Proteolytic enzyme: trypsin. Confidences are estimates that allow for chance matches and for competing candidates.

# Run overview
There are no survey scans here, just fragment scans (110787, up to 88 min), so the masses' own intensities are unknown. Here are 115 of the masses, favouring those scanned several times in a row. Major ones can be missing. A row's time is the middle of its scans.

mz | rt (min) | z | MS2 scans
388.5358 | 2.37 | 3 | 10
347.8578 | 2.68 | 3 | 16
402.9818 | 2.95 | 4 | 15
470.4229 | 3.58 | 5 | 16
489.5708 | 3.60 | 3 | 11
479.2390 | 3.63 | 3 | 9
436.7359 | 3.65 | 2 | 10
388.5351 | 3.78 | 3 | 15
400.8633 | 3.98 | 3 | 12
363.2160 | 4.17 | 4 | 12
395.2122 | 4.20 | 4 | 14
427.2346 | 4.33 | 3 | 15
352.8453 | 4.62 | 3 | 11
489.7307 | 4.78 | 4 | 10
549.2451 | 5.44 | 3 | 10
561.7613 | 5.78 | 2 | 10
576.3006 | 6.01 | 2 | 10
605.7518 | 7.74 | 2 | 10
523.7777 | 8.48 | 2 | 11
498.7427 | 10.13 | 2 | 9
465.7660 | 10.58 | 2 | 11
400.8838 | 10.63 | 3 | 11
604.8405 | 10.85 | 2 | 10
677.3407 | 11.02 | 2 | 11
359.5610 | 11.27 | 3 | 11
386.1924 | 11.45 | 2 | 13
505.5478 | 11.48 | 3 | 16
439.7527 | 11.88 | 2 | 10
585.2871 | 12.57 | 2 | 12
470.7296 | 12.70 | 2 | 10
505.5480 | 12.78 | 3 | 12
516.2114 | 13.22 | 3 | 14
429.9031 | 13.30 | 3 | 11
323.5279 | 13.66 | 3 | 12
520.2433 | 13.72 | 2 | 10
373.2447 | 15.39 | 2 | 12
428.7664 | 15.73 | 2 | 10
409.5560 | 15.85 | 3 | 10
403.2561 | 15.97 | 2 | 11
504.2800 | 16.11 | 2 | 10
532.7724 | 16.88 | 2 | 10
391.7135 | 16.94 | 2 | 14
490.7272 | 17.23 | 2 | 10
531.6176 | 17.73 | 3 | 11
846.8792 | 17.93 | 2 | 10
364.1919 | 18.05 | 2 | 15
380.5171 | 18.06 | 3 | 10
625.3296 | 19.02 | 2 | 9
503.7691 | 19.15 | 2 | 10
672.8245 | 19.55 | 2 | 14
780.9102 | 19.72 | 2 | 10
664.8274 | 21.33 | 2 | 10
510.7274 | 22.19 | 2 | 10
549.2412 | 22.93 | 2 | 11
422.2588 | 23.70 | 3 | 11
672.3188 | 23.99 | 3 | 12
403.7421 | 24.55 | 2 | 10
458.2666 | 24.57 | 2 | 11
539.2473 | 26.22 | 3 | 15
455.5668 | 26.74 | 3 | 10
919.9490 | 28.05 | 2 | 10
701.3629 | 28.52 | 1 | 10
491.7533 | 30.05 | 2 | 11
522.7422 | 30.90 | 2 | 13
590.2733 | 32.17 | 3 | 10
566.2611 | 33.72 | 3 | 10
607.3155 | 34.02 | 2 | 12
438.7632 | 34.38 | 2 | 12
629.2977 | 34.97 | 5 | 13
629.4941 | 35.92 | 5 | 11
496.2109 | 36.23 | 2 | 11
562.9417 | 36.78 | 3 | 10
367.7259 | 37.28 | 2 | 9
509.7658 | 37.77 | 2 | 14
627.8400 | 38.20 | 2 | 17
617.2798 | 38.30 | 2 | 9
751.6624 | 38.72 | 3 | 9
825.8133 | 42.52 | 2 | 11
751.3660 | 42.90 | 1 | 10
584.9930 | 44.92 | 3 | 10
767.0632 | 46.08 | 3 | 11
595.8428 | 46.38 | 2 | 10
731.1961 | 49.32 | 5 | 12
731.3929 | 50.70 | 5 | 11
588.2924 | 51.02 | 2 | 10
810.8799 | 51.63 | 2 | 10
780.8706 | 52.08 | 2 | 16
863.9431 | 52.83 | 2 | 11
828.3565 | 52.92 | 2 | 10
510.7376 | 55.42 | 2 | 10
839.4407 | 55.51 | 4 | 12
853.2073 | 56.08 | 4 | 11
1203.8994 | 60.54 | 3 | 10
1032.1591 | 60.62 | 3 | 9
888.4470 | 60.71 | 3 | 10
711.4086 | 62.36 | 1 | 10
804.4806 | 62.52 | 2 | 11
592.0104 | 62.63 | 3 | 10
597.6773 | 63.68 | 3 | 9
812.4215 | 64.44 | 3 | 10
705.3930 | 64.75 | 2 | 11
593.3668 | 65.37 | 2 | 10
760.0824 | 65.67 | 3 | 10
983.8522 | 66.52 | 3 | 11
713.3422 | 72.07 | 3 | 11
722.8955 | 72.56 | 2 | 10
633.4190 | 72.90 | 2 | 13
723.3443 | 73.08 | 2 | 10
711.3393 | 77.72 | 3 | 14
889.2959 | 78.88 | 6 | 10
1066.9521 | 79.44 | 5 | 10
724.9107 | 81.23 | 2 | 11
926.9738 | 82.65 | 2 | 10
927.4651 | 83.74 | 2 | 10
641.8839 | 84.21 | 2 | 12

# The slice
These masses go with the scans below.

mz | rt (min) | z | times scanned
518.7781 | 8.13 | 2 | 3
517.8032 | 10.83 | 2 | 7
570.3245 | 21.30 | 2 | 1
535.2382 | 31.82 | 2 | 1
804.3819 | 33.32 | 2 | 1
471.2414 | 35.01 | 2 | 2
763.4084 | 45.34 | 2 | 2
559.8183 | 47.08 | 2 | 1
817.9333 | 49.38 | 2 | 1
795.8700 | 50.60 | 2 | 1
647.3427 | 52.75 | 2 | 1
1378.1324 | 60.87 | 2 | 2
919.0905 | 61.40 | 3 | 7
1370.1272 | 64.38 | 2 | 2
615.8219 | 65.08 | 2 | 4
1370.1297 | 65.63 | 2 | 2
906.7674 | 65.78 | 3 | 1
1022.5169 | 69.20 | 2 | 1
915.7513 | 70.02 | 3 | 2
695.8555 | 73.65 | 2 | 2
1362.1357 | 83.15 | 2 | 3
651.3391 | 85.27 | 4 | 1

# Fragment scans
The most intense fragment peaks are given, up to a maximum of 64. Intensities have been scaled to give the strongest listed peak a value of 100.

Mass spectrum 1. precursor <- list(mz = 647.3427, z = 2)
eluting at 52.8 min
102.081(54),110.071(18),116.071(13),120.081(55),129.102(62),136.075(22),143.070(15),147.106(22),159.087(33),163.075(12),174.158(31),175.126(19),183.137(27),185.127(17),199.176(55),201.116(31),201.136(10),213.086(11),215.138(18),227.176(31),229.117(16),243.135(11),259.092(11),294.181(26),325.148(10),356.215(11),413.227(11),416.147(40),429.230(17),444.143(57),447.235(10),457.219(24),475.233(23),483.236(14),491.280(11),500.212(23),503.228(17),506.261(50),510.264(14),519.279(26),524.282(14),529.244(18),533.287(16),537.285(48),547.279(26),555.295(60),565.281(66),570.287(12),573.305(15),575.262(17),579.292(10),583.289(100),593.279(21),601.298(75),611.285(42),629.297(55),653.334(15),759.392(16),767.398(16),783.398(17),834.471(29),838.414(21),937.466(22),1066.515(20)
Marked peaks:
| m/z | ion |
|---|---|
| 294.181 | y(2)+ |
| 506.261 | y(4)+ |
| 653.334 | y(5)+ |
| 838.414 | y(7)+ |
| 937.466 | y(8)+ |
| 1066.515 | y(9)+ |
| 227.176 | b(2)+ |
| 356.215 | b(3)+ |
| 129.102 | y(1)-H2O+ |
| 120.081 | immonium F |
Best candidate: LLEVNAFPDFK as its M+1 isotope 70%; other 30%

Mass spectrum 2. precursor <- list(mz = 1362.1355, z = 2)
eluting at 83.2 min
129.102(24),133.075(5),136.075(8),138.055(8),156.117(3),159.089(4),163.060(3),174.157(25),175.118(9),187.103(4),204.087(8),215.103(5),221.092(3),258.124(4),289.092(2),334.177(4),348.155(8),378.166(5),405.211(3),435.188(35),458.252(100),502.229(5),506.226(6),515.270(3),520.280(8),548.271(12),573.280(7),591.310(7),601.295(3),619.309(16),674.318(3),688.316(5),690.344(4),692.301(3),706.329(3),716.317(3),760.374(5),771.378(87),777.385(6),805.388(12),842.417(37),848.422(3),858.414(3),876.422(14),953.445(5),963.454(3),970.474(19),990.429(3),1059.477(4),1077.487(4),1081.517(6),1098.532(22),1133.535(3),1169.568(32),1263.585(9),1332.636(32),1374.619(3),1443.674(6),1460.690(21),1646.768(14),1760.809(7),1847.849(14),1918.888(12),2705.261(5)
Marked peaks:
| m/z | ion |
|---|---|
| 175.118 | y(1)+ |
| 458.252 | y(3)+ |
| 573.280 | y(4)+ |
| 674.318 | y(5)+ |
| 771.378 | y(6)+ |
| 842.417 | y(7)+ |
| 970.474 | y(8)+ |
| 1098.532 | y(9)+ |
| 1169.568 | y(10)+ |
| 1332.636 | y(11)+ |
| 1460.690 | y(12)+ |
| 1646.768 | y(13)+ |
| 1760.809 | y(14)+ |
| 1847.849 | y(15)+ |
| 1918.888 | y(16)+ |
| 215.103 | b(2)+ |
| 378.166 | b(3)+ |
| 435.188 | b(4)+ |
| 548.271 | b(5)+ |
| 619.309 | b(6)+ |
| 805.388 | b(7)+ |
| 876.422 | b(8)+ |
| 963.454 | b(9)+ |
| 1263.585 | b(11)+ |
| 953.445 | y(8)-NH3+ |
| 1081.517 | y(9)-NH3+ |
| 1443.674 | y(12)-NH3+ |
| 601.295 | b(6)-H2O+ |
| 858.414 | b(8)-H2O+ |
| 1374.619 | b(12)-NH3+ |
| 520.280 | a(5)+ |
| 591.310 | a(6)+ |
| 221.092 | int YG |
| 258.124 | int AW |
| 334.177 | int YGI |
| 405.211 | int YGIA |
| 136.075 | immonium Y |
| 159.089 | immonium W |
Best candidate: DVYGIAWASNWQYAQQAPTDPWR 99%

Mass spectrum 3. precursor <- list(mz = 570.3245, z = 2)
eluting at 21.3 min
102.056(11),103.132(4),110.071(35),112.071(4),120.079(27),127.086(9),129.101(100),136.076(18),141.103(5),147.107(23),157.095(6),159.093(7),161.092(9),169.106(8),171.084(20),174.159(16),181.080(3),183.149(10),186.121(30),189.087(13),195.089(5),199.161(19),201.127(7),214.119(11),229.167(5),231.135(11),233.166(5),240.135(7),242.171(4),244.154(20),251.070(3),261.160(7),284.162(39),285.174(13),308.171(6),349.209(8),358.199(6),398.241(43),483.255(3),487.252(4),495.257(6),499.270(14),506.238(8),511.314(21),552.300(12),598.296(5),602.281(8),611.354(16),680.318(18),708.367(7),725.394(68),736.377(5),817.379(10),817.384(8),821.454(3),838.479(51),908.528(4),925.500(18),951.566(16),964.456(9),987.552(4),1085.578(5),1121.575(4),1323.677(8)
Marked peaks:
| m/z | ion |
|---|---|
| 398.241 | y(4)+ |
| 611.354 | y(6)+ |
| 725.394 | y(7)+ |
| 838.479 | y(8)+ |
| 951.566 | y(9)+ |
| 189.087 | b(2)+ |
| 495.257 | y(5)-NH3+ |
| 708.367 | y(7)-NH3+ |
| 284.162 | b(3)-H2O+ |
| 821.454 | b(8)-H2O+ |
| 161.092 | a(2)+ |
Best candidate: STLLNVNPGPK 95%

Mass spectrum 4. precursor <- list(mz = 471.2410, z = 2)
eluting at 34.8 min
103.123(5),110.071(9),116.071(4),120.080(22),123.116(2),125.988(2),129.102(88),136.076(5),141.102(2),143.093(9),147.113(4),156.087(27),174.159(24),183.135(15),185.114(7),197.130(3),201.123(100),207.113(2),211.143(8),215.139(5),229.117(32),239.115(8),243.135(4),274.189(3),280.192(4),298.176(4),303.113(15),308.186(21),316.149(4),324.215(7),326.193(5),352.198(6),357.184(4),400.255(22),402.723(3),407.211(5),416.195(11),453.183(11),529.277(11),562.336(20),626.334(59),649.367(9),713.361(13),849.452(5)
Marked peaks:
| m/z | ion |
|---|---|
| 303.113 | y(2)+ |
| 416.195 | y(3)+ |
| 529.277 | y(4)+ |
| 626.334 | y(5)+ |
| 713.361 | y(6)+ |
| 357.184 | y(6)++ |
| 229.117 | b(2)+ |
| 316.149 | b(3)+ |
| 239.115 | y(2)-CH4SO+ |
| 352.198 | y(3)-CH4SO+ |
| 562.336 | y(5)-CH4SO+ |
| 649.367 | y(6)-CH4SO+ |
| 201.123 | a(2)+ |
| 211.143 | int PL |
| 298.176 | int LSP |
| 110.071 | immonium H |
Best candidate: DLSPLLM[Oxidation]H 98%

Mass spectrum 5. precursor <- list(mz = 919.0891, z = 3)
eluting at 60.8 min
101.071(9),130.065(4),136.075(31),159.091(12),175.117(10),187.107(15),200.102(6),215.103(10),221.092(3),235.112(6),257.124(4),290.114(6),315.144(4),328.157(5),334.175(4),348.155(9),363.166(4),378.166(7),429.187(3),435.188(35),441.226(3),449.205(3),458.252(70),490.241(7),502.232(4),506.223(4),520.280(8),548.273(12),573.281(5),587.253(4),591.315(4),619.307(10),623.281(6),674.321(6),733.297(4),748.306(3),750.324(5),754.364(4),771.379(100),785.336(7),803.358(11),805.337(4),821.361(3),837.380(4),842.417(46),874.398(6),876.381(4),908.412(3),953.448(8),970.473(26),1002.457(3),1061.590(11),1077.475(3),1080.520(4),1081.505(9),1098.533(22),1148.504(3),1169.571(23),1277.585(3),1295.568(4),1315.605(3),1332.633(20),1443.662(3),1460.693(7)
Against scan 2, this peptide measures about 31.99 Da heavier. Shared peaks include that scan's y(5)+, y(6)+, y(7)+, y(8)+, y(9)+, y(10)+, y(11)+ and y(12)+. Moved by the same mass: scan 2's b(7)+ to 837.380, b(8)+ to 908.412, b(11)+ to 1295.568.
Marked peaks:
| m/z | ion |
|---|---|
| 175.117 | y(1)+ |
| 458.252 | y(3)+ |
| 573.281 | y(4)+ |
| 674.321 | y(5)+ |
| 771.379 | y(6)+ |
| 842.417 | y(7)+ |
| 970.473 | y(8)+ |
| 1098.533 | y(9)+ |
| 1169.571 | y(10)+ |
| 1332.633 | y(11)+ |
| 1460.693 | y(12)+ |
| 215.103 | b(2)+ |
| 378.166 | b(3)+ |
| 435.188 | b(4)+ |
| 548.273 | b(5)+ |
| 619.307 | b(6)+ |
| 837.380 | b(7)+ |
| 908.412 | b(8)+ |
| 1295.568 | b(11)+ |
| 441.226 | y(3)-NH3+ |
| 953.448 | y(8)-NH3+ |
| 1080.520 | y(9)-H2O+ |
| 1081.505 | y(9)-NH3+ |
| 1315.605 | y(11)-NH3+ |
| 1443.662 | y(12)-NH3+ |
| 187.107 | a(2)+ |
| 520.280 | a(5)+ |
| 591.315 | a(6)+ |
| 200.102 | int AQ |
| 221.092 | int YG |
| 257.124 | int QQ |
| 290.114 | int AW[Dioxidation] |
| 315.144 | int WQ |
| 334.175 | int YGI |
| 363.166 | int QYA |
| 429.187 | int NWQ |
| 101.071 | immonium Q |
| 136.075 | immonium Y |
| 159.091 | immonium W |
Best candidate: DVYGIAW[Dioxidation]ASNWQYAQQAPTDPWR 90%

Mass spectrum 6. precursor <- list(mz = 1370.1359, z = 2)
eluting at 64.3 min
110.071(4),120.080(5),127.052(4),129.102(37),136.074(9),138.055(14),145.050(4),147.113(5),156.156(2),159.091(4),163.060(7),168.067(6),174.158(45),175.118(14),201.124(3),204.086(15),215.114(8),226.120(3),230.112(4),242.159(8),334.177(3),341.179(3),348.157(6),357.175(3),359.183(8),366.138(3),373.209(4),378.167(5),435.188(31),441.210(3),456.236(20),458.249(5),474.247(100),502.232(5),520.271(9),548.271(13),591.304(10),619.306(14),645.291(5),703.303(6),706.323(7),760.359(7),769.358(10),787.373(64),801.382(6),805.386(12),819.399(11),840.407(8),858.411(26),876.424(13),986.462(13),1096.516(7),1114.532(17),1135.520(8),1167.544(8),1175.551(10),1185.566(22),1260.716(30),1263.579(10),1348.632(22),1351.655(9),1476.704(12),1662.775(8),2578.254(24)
Against scan 2, the neutral mass is about 16.00 Da heavier. The peaks in common include that scan's b(3)+, b(4)+, b(5)+, b(6)+, b(7)+, b(8)+, b(11)+ and y(1)+. Shifted by that mass: that scan's y(3)+ to 474.247, y(6)+ to 787.373, y(7)+ to 858.411, y(8)+ to 986.462, y(9)+ to 1114.532.
Marked peaks:
| m/z | ion |
|---|---|
| 175.118 | y(1)+ |
| 474.247 | y(3)+ |
| 787.373 | y(6)+ |
| 858.411 | y(7)+ |
| 986.462 | y(8)+ |
| 1114.532 | y(9)+ |
| 1185.566 | y(10)+ |
| 1348.632 | y(11)+ |
| 1476.704 | y(12)+ |
| 1662.775 | y(13)+ |
| 1096.516 | y(18)++ |
| 378.167 | b(3)+ |
| 435.188 | b(4)+ |
| 548.271 | b(5)+ |
| 619.306 | b(6)+ |
| 805.386 | b(7)+ |
| 876.424 | b(8)+ |
| 1263.579 | b(11)+ |
| 456.236 | y(3)-H2O+ |
| 769.358 | y(6)-H2O+ |
| 840.407 | y(7)-H2O+ |
| 1167.544 | y(10)-H2O+ |
| 334.177 | int YGI |
| 136.074 | immonium Y |
| 159.091 | immonium W |
Best candidate: DVYGIAWASNWQYAQQAPTDP[Oxidation]WR 55%; DVYGIAWASNWQYAQQAPTDPW[Oxidation]R 20%; other 25%

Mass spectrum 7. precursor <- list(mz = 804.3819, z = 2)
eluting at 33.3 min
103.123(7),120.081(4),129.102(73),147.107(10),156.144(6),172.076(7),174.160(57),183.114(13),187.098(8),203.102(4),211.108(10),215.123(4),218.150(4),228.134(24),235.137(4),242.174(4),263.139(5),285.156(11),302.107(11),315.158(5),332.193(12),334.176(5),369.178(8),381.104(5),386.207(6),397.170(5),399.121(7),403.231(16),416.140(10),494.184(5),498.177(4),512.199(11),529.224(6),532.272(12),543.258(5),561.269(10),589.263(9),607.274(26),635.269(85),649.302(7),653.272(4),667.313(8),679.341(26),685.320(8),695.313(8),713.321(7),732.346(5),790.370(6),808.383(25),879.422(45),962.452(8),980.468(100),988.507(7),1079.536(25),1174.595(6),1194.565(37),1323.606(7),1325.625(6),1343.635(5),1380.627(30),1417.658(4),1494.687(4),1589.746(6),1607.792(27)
Marked peaks:
| m/z | ion |
|---|---|
| 218.150 | y(2)+ |
| 332.193 | y(3)+ |
| 403.231 | y(4)+ |
| 532.272 | y(5)+ |
| 679.341 | y(6)+ |
| 808.383 | y(7)+ |
| 879.422 | y(8)+ |
| 980.468 | y(9)+ |
| 1079.536 | y(10)+ |
| 1194.565 | y(11)+ |
| 1323.606 | y(12)+ |
| 1380.627 | y(13)+ |
| 228.134 | b(2)+ |
| 285.156 | b(3)+ |
| 529.224 | b(5)+ |
| 129.102 | y(1)-H2O+ |
| 386.207 | y(4)-NH3+ |
| 790.370 | y(7)-H2O+ |
| 962.452 | y(9)-H2O+ |
| 211.108 | b(2)-NH3+ |
| 397.170 | b(4)-NH3+ |
| 512.199 | b(5)-NH3+ |
| 416.140 | int NGED |
| 120.081 | immonium F |
Best candidate: LNGEDVTAEFEANAK 99%

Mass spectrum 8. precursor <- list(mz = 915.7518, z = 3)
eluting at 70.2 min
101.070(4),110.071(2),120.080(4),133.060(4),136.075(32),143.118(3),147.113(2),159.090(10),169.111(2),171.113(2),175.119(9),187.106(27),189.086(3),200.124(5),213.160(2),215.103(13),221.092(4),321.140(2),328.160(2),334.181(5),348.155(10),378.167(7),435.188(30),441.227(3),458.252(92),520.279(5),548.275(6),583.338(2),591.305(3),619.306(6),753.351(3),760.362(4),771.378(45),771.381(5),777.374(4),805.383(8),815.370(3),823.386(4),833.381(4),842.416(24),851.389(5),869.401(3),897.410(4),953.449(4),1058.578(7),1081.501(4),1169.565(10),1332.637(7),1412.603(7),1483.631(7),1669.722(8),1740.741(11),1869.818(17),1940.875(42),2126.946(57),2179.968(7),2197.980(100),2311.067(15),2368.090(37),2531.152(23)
Marked peaks: no assignments
Best candidate: unknown

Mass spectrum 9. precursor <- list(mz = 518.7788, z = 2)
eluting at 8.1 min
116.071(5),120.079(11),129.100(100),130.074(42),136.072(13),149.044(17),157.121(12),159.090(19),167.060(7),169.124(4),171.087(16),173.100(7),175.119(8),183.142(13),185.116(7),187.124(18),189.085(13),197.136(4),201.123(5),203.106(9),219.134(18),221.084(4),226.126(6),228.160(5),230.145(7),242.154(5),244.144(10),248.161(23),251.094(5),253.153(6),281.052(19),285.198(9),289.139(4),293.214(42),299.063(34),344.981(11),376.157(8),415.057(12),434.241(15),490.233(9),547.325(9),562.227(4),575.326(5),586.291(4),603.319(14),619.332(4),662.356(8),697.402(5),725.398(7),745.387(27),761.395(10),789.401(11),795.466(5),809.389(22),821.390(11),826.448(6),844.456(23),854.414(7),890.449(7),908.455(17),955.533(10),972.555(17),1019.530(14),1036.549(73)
Marked peaks:
| m/z | ion |
|---|---|
| 248.161 | y(2)+ |
| 434.241 | y(3)+ |
| 547.325 | y(4)+ |
| 662.356 | y(5)+ |
| 809.389 | y(6)+ |
| 908.455 | y(7)+ |
| 490.233 | b(4)+ |
| 603.319 | b(5)+ |
| 789.401 | b(6)+ |
| 890.449 | b(7)+ |
| 745.387 | y(6)-CH4SO+ |
| 844.456 | y(7)-CH4SO+ |
| 586.291 | b(5)-NH3+ |
| 725.398 | b(6)-CH4SO+ |
| 826.448 | b(7)-CH4SO+ |
| 575.326 | a(5)+ |
| 1036.549 | p+ |
| 159.090 | immonium W |
Best candidate: KVM[Oxidation]DIWTK 99%

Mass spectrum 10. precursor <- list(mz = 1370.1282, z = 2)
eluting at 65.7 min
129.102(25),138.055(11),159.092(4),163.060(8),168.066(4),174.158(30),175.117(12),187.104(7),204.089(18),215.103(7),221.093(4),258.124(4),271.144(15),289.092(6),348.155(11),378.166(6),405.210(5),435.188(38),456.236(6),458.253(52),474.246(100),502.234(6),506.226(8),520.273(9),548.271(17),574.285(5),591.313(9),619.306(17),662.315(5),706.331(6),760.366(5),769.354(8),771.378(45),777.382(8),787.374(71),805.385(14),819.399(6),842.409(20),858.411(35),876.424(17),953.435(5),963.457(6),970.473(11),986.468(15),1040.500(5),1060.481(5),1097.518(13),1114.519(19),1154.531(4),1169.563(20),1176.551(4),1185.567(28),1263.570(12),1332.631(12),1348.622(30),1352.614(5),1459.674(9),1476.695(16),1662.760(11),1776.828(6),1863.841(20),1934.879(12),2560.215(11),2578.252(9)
Marked peaks: no assignments
Best candidate: no peptide assigned

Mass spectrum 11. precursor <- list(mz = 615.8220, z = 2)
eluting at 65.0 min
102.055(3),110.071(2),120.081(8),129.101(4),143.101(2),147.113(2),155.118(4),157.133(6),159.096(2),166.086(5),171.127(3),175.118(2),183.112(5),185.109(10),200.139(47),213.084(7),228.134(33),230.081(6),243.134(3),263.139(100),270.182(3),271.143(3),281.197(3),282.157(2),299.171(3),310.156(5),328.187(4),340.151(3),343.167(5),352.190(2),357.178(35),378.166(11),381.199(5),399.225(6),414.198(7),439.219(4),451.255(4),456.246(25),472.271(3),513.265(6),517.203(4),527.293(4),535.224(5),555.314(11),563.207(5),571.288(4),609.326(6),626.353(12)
Marked peaks:
| m/z | ion |
|---|---|
| 166.086 | y(1)+ |
| 263.139 | y(2)+ |
| 378.166 | y(3)+ |
| 228.134 | b(2)+ |
| 357.178 | b(3)+ |
| 456.246 | b(4)+ |
| 555.314 | b(5)+ |
| 626.353 | b(6)+ |
| 340.151 | b(3)-NH3+ |
| 439.219 | b(4)-NH3+ |
| 609.326 | b(6)-NH3+ |
| 200.139 | a(2)+ |
| 243.134 | int IE |
| 270.182 | int VVA |
| 299.171 | int AIN |
| 328.187 | int EVV |
| 399.225 | int EVVA |
| 414.198 | int AIND |
| 102.055 | immonium E |
| 120.081 | immonium F |
Best candidate: NIEVVAINDPF 99%

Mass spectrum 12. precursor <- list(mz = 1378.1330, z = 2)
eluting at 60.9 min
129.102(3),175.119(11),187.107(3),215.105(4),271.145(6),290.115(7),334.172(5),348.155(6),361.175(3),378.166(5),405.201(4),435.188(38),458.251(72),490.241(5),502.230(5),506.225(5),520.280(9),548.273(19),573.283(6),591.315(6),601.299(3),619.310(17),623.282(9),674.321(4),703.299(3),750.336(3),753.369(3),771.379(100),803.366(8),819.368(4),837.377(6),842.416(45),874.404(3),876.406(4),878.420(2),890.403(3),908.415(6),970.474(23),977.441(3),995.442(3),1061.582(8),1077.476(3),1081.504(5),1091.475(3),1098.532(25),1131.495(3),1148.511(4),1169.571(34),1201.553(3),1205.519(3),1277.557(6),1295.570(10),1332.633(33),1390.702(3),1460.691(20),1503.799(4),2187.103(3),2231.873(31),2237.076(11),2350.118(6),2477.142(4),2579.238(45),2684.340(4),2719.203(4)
The same neutral mass as scan 5, in a different charge state and at about the same time. Recurring here: that scan's y(5)+, y(6)+, y(7)+, y(8)+, y(9)+, y(10)+, y(11)+ and y(12)+.
Marked peaks:
| m/z | ion |
|---|---|
| 175.119 | y(1)+ |
| 458.251 | y(3)+ |
| 573.283 | y(4)+ |
| 674.321 | y(5)+ |
| 771.379 | y(6)+ |
| 842.416 | y(7)+ |
| 970.474 | y(8)+ |
| 1098.532 | y(9)+ |
| 1169.571 | y(10)+ |
| 1332.633 | y(11)+ |
| 1460.691 | y(12)+ |
| 215.105 | b(2)+ |
| 378.166 | b(3)+ |
| 435.188 | b(4)+ |
| 548.273 | b(5)+ |
| 619.310 | b(6)+ |
| 837.377 | b(7)+ |
| 908.415 | b(8)+ |
| 995.442 | b(9)+ |
| 1295.570 | b(11)+ |
| 753.369 | y(6)-H2O+ |
| 1081.504 | y(9)-NH3+ |
| 601.299 | b(6)-H2O+ |
| 819.368 | b(7)-H2O+ |
| 890.403 | b(8)-H2O+ |
| 977.441 | b(9)-H2O+ |
| 1091.475 | b(10)-H2O+ |
| 1277.557 | b(11)-H2O+ |
| 187.107 | a(2)+ |
| 520.280 | a(5)+ |
| 591.315 | a(6)+ |
| 290.115 | int AW[Dioxidation] |
Best candidate: DVYGIAW[Dioxidation]ASNWQYAQQAPTDPWR 90%

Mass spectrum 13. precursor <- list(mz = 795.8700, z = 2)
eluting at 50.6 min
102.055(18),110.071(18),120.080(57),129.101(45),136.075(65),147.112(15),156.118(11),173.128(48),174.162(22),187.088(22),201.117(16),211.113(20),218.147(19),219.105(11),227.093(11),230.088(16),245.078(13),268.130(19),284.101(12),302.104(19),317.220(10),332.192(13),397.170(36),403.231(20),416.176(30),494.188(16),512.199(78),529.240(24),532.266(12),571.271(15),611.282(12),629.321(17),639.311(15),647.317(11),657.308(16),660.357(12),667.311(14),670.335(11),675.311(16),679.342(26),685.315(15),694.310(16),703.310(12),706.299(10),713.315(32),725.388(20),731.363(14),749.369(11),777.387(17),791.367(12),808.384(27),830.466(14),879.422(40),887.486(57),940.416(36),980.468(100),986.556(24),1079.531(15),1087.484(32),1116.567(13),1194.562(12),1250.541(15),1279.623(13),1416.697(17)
Compared with scan 7, this peptide measures about 17.02 Da lighter. The peaks in common include scan 7's y(4)+, y(5)+, y(6)+, y(7)+, y(8)+, y(9)+, y(10)+ and y(11)+. Moved by the same mass: scan 7's b(3)+ to 268.130, b(5)+ to 512.199.
Marked peaks:
| m/z | ion |
|---|---|
| 147.112 | y(1)+ |
| 218.147 | y(2)+ |
| 332.192 | y(3)+ |
| 403.231 | y(4)+ |
| 532.266 | y(5)+ |
| 679.342 | y(6)+ |
| 808.384 | y(7)+ |
| 879.422 | y(8)+ |
| 980.468 | y(9)+ |
| 1079.531 | y(10)+ |
| 1194.562 | y(11)+ |
| 268.130 | b(3)+ |
| 397.170 | b(4)+ |
| 512.199 | b(5)+ |
| 129.101 | y(1)-H2O+ |
| 791.367 | y(7)-NH3+ |
| 494.188 | b(5)-H2O+ |
| 694.310 | b(7)-H2O+ |
| 102.055 | immonium E |
| 120.080 | immonium F |
Best candidate: LN[Ammonia-loss]GEDVTAEFEANAK 75%; other 25%

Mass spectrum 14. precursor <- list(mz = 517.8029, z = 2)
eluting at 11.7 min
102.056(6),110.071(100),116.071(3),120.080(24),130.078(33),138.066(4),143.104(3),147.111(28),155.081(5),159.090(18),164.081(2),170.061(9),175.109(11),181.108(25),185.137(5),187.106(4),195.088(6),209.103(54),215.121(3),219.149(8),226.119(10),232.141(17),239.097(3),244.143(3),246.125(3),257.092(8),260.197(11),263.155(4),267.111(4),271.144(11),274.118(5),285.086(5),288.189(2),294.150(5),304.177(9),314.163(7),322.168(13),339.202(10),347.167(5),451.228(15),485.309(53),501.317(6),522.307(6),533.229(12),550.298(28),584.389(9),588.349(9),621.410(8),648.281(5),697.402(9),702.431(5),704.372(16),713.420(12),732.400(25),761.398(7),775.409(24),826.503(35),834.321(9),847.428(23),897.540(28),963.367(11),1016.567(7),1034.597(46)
Marked peaks:
| m/z | ion |
|---|---|
| 147.111 | y(1)+ |
| 260.197 | y(2)+ |
| 485.309 | y(5)+ |
| 713.420 | y(7)+ |
| 826.503 | y(8)+ |
| 897.540 | y(9)+ |
| 209.103 | b(2)+ |
| 451.228 | b(4)+ |
| 550.298 | b(5)+ |
| 704.372 | b(7)+ |
| 775.409 | b(8)+ |
| 304.177 | b(3)-H2O+ |
| 181.108 | a(2)+ |
| 1034.597 | p+ |
| 155.081 | int PG |
| 226.119 | int PGA |
| 339.202 | int PGAI |
| 102.056 | immonium E |
| 110.071 | immonium H |
Best candidate: HAIEVPGAIK 99%

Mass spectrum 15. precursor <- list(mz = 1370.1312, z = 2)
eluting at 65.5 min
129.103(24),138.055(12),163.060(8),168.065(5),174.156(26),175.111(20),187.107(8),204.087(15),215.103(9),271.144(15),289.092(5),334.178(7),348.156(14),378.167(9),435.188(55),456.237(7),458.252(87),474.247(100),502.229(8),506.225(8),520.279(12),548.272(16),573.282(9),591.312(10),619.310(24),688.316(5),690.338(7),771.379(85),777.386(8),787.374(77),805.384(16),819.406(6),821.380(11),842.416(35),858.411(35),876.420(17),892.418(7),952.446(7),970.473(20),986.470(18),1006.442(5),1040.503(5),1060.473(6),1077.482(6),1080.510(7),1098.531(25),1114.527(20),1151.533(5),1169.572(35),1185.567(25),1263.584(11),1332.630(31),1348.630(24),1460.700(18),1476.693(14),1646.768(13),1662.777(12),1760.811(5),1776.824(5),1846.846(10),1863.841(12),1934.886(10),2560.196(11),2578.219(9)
Marked peaks: no assignments
Best candidate: no peptide assigned

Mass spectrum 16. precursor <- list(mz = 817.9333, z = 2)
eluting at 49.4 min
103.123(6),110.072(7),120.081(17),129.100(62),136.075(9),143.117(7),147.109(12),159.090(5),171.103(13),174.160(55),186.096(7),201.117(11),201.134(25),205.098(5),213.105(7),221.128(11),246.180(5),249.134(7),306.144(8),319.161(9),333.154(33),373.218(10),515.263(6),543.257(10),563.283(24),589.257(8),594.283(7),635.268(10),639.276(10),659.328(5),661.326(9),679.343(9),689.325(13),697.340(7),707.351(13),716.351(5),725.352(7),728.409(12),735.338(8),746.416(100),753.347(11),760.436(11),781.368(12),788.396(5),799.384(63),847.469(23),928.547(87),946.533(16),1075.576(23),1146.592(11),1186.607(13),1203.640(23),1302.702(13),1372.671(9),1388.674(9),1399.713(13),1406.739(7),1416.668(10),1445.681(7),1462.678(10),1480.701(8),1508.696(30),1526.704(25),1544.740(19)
Marked peaks:
| m/z | ion |
|---|---|
| 246.180 | y(2)+ |
| 760.436 | y(6)+ |
| 847.469 | y(7)+ |
| 946.533 | y(8)+ |
| 1075.576 | y(9)+ |
| 1203.640 | y(10)+ |
| 1302.702 | y(11)+ |
| 205.098 | b(2)+ |
| 333.154 | b(3)+ |
| 689.325 | b(6)+ |
| 788.396 | b(7)+ |
| 1186.607 | y(10)-NH3+ |
| 543.257 | b(5)-NH3+ |
| 1372.671 | b(12)-NH3+ |
| 661.326 | a(6)+ |
| 515.263 | int WSQL |
| 120.081 | immonium F |
| 159.090 | immonium W |
Best candidate: FGQVQEVSWSQLVK 99%

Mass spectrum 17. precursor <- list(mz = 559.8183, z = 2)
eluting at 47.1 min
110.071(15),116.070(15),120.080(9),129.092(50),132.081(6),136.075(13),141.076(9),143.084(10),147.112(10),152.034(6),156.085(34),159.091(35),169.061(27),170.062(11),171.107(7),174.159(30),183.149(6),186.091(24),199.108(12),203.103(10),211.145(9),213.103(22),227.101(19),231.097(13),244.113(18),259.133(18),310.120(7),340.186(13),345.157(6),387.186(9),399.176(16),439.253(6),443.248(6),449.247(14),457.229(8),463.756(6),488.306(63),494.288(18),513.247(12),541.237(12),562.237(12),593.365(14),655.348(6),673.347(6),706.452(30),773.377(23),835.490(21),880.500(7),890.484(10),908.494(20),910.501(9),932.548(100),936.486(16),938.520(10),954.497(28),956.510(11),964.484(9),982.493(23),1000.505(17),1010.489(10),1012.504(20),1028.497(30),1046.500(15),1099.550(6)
Marked peaks:
| m/z | ion |
|---|---|
| 147.112 | y(1)+ |
| 494.288 | y(4)+ |
| 593.365 | y(5)+ |
| 706.452 | y(6)+ |
| 835.490 | y(7)+ |
| 932.548 | y(8)+ |
| 169.061 | b(2)-NH3+ |
| 954.497 | b(9)-NH3+ |
| 340.186 | int PEL |
| 439.253 | int PELV |
| 120.080 | immonium F |
Best candidate: GQPELVSFLK as its M+1 isotope 99%

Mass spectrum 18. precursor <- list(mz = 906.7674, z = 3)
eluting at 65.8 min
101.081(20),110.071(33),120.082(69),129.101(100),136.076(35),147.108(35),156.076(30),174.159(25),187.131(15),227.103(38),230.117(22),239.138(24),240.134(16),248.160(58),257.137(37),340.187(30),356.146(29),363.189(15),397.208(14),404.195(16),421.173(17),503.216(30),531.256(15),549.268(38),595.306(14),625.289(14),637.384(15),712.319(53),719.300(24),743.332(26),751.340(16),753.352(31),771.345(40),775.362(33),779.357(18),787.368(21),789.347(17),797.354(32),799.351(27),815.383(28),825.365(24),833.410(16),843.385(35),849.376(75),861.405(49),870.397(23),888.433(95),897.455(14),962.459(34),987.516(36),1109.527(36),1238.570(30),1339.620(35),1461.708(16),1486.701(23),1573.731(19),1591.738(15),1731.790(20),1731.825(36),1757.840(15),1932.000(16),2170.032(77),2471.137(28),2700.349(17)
Marked peaks:
| m/z | ion |
|---|---|
| 248.160 | y(2)+ |
| 363.189 | y(3)+ |
| 625.289 | y(5)+ |
| 712.319 | y(6)+ |
| 849.376 | y(7)+ |
| 962.459 | y(8)+ |
| 1109.527 | y(9)+ |
| 1238.570 | y(10)+ |
| 1339.620 | y(11)+ |
| 1486.701 | y(12)+ |
| 1573.731 | y(13)+ |
| 787.368 | y(13)++ |
| 1731.790 | y(15)+ |
| 2170.032 | y(19)+ |
| 549.268 | b(4)+ |
| 775.362 | b(6)+ |
| 987.516 | b(8)+ |
| 2471.137 | b(21)+ |
| 129.101 | y(1)-H2O+ |
| 240.134 | b(2)-NH3+ |
| 531.256 | b(4)-H2O+ |
| 227.103 | int EP |
| 340.187 | int PEL |
| 356.146 | int EPE |
| 421.173 | int QYE |
| 110.071 | immonium H |
| 120.082 | immonium F |
| 136.076 | immonium Y |
Best candidate: KQYEPELVGTSFTEFLHSFDDTK 99%

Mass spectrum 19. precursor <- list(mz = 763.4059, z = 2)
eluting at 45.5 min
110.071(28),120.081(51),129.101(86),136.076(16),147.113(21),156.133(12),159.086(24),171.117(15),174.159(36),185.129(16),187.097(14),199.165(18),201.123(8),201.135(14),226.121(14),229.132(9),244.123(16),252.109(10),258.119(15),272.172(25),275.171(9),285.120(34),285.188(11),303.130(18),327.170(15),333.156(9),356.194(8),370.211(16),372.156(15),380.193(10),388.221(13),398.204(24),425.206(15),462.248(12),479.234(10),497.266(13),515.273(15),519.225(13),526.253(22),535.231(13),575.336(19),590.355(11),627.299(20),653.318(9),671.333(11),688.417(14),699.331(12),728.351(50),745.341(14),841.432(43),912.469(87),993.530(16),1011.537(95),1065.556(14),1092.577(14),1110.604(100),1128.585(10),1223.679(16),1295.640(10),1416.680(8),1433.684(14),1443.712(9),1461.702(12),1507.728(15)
Marked peaks:
| m/z | ion |
|---|---|
| 147.113 | y(1)+ |
| 425.206 | y(3)+ |
| 526.253 | y(4)+ |
| 627.299 | y(5)+ |
| 728.351 | y(6)+ |
| 841.432 | y(7)+ |
| 912.469 | y(8)+ |
| 1011.537 | y(9)+ |
| 1110.604 | y(10)+ |
| 1223.679 | y(11)+ |
| 303.130 | b(4)+ |
| 129.101 | y(1)-H2O+ |
| 993.530 | y(9)-H2O+ |
| 285.120 | b(4)-H2O+ |
| 398.204 | b(5)-H2O+ |
| 185.129 | int AL |
| 201.123 | int SI |
| 136.076 | immonium Y |
Best candidate: ASGSIVVALTTTYDK 99%

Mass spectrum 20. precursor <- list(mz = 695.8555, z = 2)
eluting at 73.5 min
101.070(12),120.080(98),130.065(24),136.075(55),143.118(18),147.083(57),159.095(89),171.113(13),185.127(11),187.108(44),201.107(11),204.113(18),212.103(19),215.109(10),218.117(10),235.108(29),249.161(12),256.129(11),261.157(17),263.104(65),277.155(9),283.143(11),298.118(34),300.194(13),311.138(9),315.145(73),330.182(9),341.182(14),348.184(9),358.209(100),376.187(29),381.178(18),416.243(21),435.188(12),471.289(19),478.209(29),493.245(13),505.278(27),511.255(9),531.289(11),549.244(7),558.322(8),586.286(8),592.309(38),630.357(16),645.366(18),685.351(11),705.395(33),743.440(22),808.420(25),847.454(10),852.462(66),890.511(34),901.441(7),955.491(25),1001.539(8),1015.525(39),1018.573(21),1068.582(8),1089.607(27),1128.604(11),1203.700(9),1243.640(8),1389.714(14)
Marked peaks:
| m/z | ion |
|---|---|
| 261.157 | y(2)+ |
| 358.209 | y(3)+ |
| 505.278 | y(4)+ |
| 592.309 | y(5)+ |
| 705.395 | y(6)+ |
| 852.462 | y(7)+ |
| 1015.525 | y(8)+ |
| 1128.604 | y(9)+ |
| 1243.640 | y(10)+ |
| 263.104 | b(2)+ |
| 376.187 | b(3)+ |
| 341.182 | y(3)-NH3+ |
| 235.108 | a(2)+ |
| 212.103 | int PN |
| 249.161 | int LY-CO |
| 277.155 | int LY |
| 283.143 | int YF-CO |
| 311.138 | int YF |
| 511.255 | int YFLS |
| 120.080 | immonium F |
| 136.075 | immonium Y |
Best candidate: FDLYFLSFPNK 99%

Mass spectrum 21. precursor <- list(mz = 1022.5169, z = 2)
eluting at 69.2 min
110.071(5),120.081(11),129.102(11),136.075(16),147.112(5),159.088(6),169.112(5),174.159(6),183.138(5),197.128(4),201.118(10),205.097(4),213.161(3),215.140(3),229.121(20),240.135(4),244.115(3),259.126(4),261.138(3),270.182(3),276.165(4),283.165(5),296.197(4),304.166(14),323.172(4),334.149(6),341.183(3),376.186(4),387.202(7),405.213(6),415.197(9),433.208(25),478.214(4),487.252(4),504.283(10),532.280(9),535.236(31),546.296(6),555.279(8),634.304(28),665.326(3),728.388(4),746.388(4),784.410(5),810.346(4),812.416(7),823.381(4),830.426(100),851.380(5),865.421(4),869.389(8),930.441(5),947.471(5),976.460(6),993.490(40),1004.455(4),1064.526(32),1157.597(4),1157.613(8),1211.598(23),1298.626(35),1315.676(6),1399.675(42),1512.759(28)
Marked peaks:
| m/z | ion |
|---|---|
| 147.112 | y(1)+ |
| 478.214 | y(4)+ |
| 535.236 | y(5)+ |
| 634.304 | y(6)+ |
| 830.426 | y(8)+ |
| 993.490 | y(9)+ |
| 1064.526 | y(10)+ |
| 1211.598 | y(11)+ |
| 1298.626 | y(12)+ |
| 1399.675 | y(13)+ |
| 1512.759 | y(14)+ |
| 229.121 | b(2)+ |
| 376.186 | b(3)+ |
| 433.208 | b(4)+ |
| 532.280 | b(5)+ |
| 129.102 | y(1)-H2O+ |
| 259.126 | y(2)-NH3+ |
| 812.416 | y(8)-H2O+ |
| 976.460 | y(9)-NH3+ |
| 415.197 | b(4)-H2O+ |
| 405.213 | a(4)+ |
| 504.283 | a(5)+ |
| 197.128 | int PV |
| 205.097 | int FG |
| 213.161 | int VL |
| 215.140 | int LT |
| 270.182 | int GVL |
| 296.197 | int PVV |
| 304.166 | int FGV |
| 555.279 | int PVVGSD |
| 120.081 | immonium F |
| 136.075 | immonium Y |
Best candidate: VEFGVLTSFAYPVVGSDEK 99%

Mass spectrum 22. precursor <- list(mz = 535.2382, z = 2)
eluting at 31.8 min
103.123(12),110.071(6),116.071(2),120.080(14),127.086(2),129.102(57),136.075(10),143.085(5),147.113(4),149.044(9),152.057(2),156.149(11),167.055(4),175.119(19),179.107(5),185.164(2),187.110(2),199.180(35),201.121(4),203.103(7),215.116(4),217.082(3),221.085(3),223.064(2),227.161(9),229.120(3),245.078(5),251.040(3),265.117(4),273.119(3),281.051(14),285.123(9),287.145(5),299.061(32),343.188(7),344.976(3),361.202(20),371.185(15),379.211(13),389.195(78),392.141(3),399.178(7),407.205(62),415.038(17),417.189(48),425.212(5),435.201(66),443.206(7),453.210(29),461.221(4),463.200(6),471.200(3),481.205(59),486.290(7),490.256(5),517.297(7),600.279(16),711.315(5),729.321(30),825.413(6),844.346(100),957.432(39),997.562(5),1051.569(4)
Marked peaks: no assignments
Best candidate: unknown

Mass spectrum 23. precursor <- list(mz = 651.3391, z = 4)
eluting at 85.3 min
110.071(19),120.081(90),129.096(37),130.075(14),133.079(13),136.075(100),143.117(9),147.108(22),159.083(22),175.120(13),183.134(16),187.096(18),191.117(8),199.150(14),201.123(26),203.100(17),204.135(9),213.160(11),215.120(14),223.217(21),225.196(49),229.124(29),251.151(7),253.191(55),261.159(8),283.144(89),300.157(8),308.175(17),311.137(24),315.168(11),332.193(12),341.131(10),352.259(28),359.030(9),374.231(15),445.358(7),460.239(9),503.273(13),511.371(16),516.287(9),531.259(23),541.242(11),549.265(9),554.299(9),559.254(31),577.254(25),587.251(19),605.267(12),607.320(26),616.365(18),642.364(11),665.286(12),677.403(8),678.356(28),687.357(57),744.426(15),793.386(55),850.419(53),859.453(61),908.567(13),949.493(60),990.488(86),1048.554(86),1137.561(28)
Marked peaks:
| m/z | ion |
|---|---|
| 204.135 | y(2)+ |
| 332.193 | y(3)+ |
| 607.320 | y(5)+ |
| 678.356 | y(6)+ |
| 793.386 | y(7)+ |
| 1048.554 | y(10)+ |
| 300.157 | b(3)+ |
| 665.286 | b(6)+ |
| 315.168 | y(3)-NH3+ |
| 201.123 | a(2)+ |
| 308.175 | int LGH |
| 110.071 | immonium H |
| 120.081 | immonium F |
| 136.075 | immonium Y |
Best candidate: LDASYDLELLLGHLGVVDAFQQGK as its M+1 isotope 90%

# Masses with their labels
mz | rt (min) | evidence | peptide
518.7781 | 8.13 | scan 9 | KVM[Oxidation]DIWTK
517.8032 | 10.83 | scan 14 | HAIEVPGAIK
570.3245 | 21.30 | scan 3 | STLLNVNPGPK
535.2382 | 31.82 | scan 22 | unassigned
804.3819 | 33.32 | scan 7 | LNGEDVTAEFEANAK
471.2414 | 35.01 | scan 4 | DLSPLLM[Oxidation]H
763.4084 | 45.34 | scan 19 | ASGSIVVALTTTYDK
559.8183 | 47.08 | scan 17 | GQPELVSFLK as its M+1 isotope
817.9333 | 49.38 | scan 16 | FGQVQEVSWSQLVK
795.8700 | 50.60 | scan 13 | LN[Ammonia-loss]GEDVTAEFEANAK (uncertain)
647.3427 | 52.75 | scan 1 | LLEVNAFPDFK as its M+1 isotope (uncertain)
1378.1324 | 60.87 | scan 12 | DVYGIAW[Dioxidation]ASNWQYAQQAPTDPWR
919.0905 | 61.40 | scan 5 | DVYGIAW[Dioxidation]ASNWQYAQQAPTDPWR
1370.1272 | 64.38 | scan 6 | DVYGIAWASNWQYAQQAPTDP[Oxidation]WR (uncertain)
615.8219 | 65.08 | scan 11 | NIEVVAINDPF
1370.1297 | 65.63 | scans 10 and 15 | unassigned
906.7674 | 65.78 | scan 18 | KQYEPELVGTSFTEFLHSFDDTK
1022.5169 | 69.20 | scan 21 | VEFGVLTSFAYPVVGSDEK
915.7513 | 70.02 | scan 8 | unassigned
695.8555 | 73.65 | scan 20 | FDLYFLSFPNK
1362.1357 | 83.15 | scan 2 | DVYGIAWASNWQYAQQAPTDPWR
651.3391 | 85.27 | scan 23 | LDASYDLELLLGHLGVVDAFQQGK as its M+1 isotope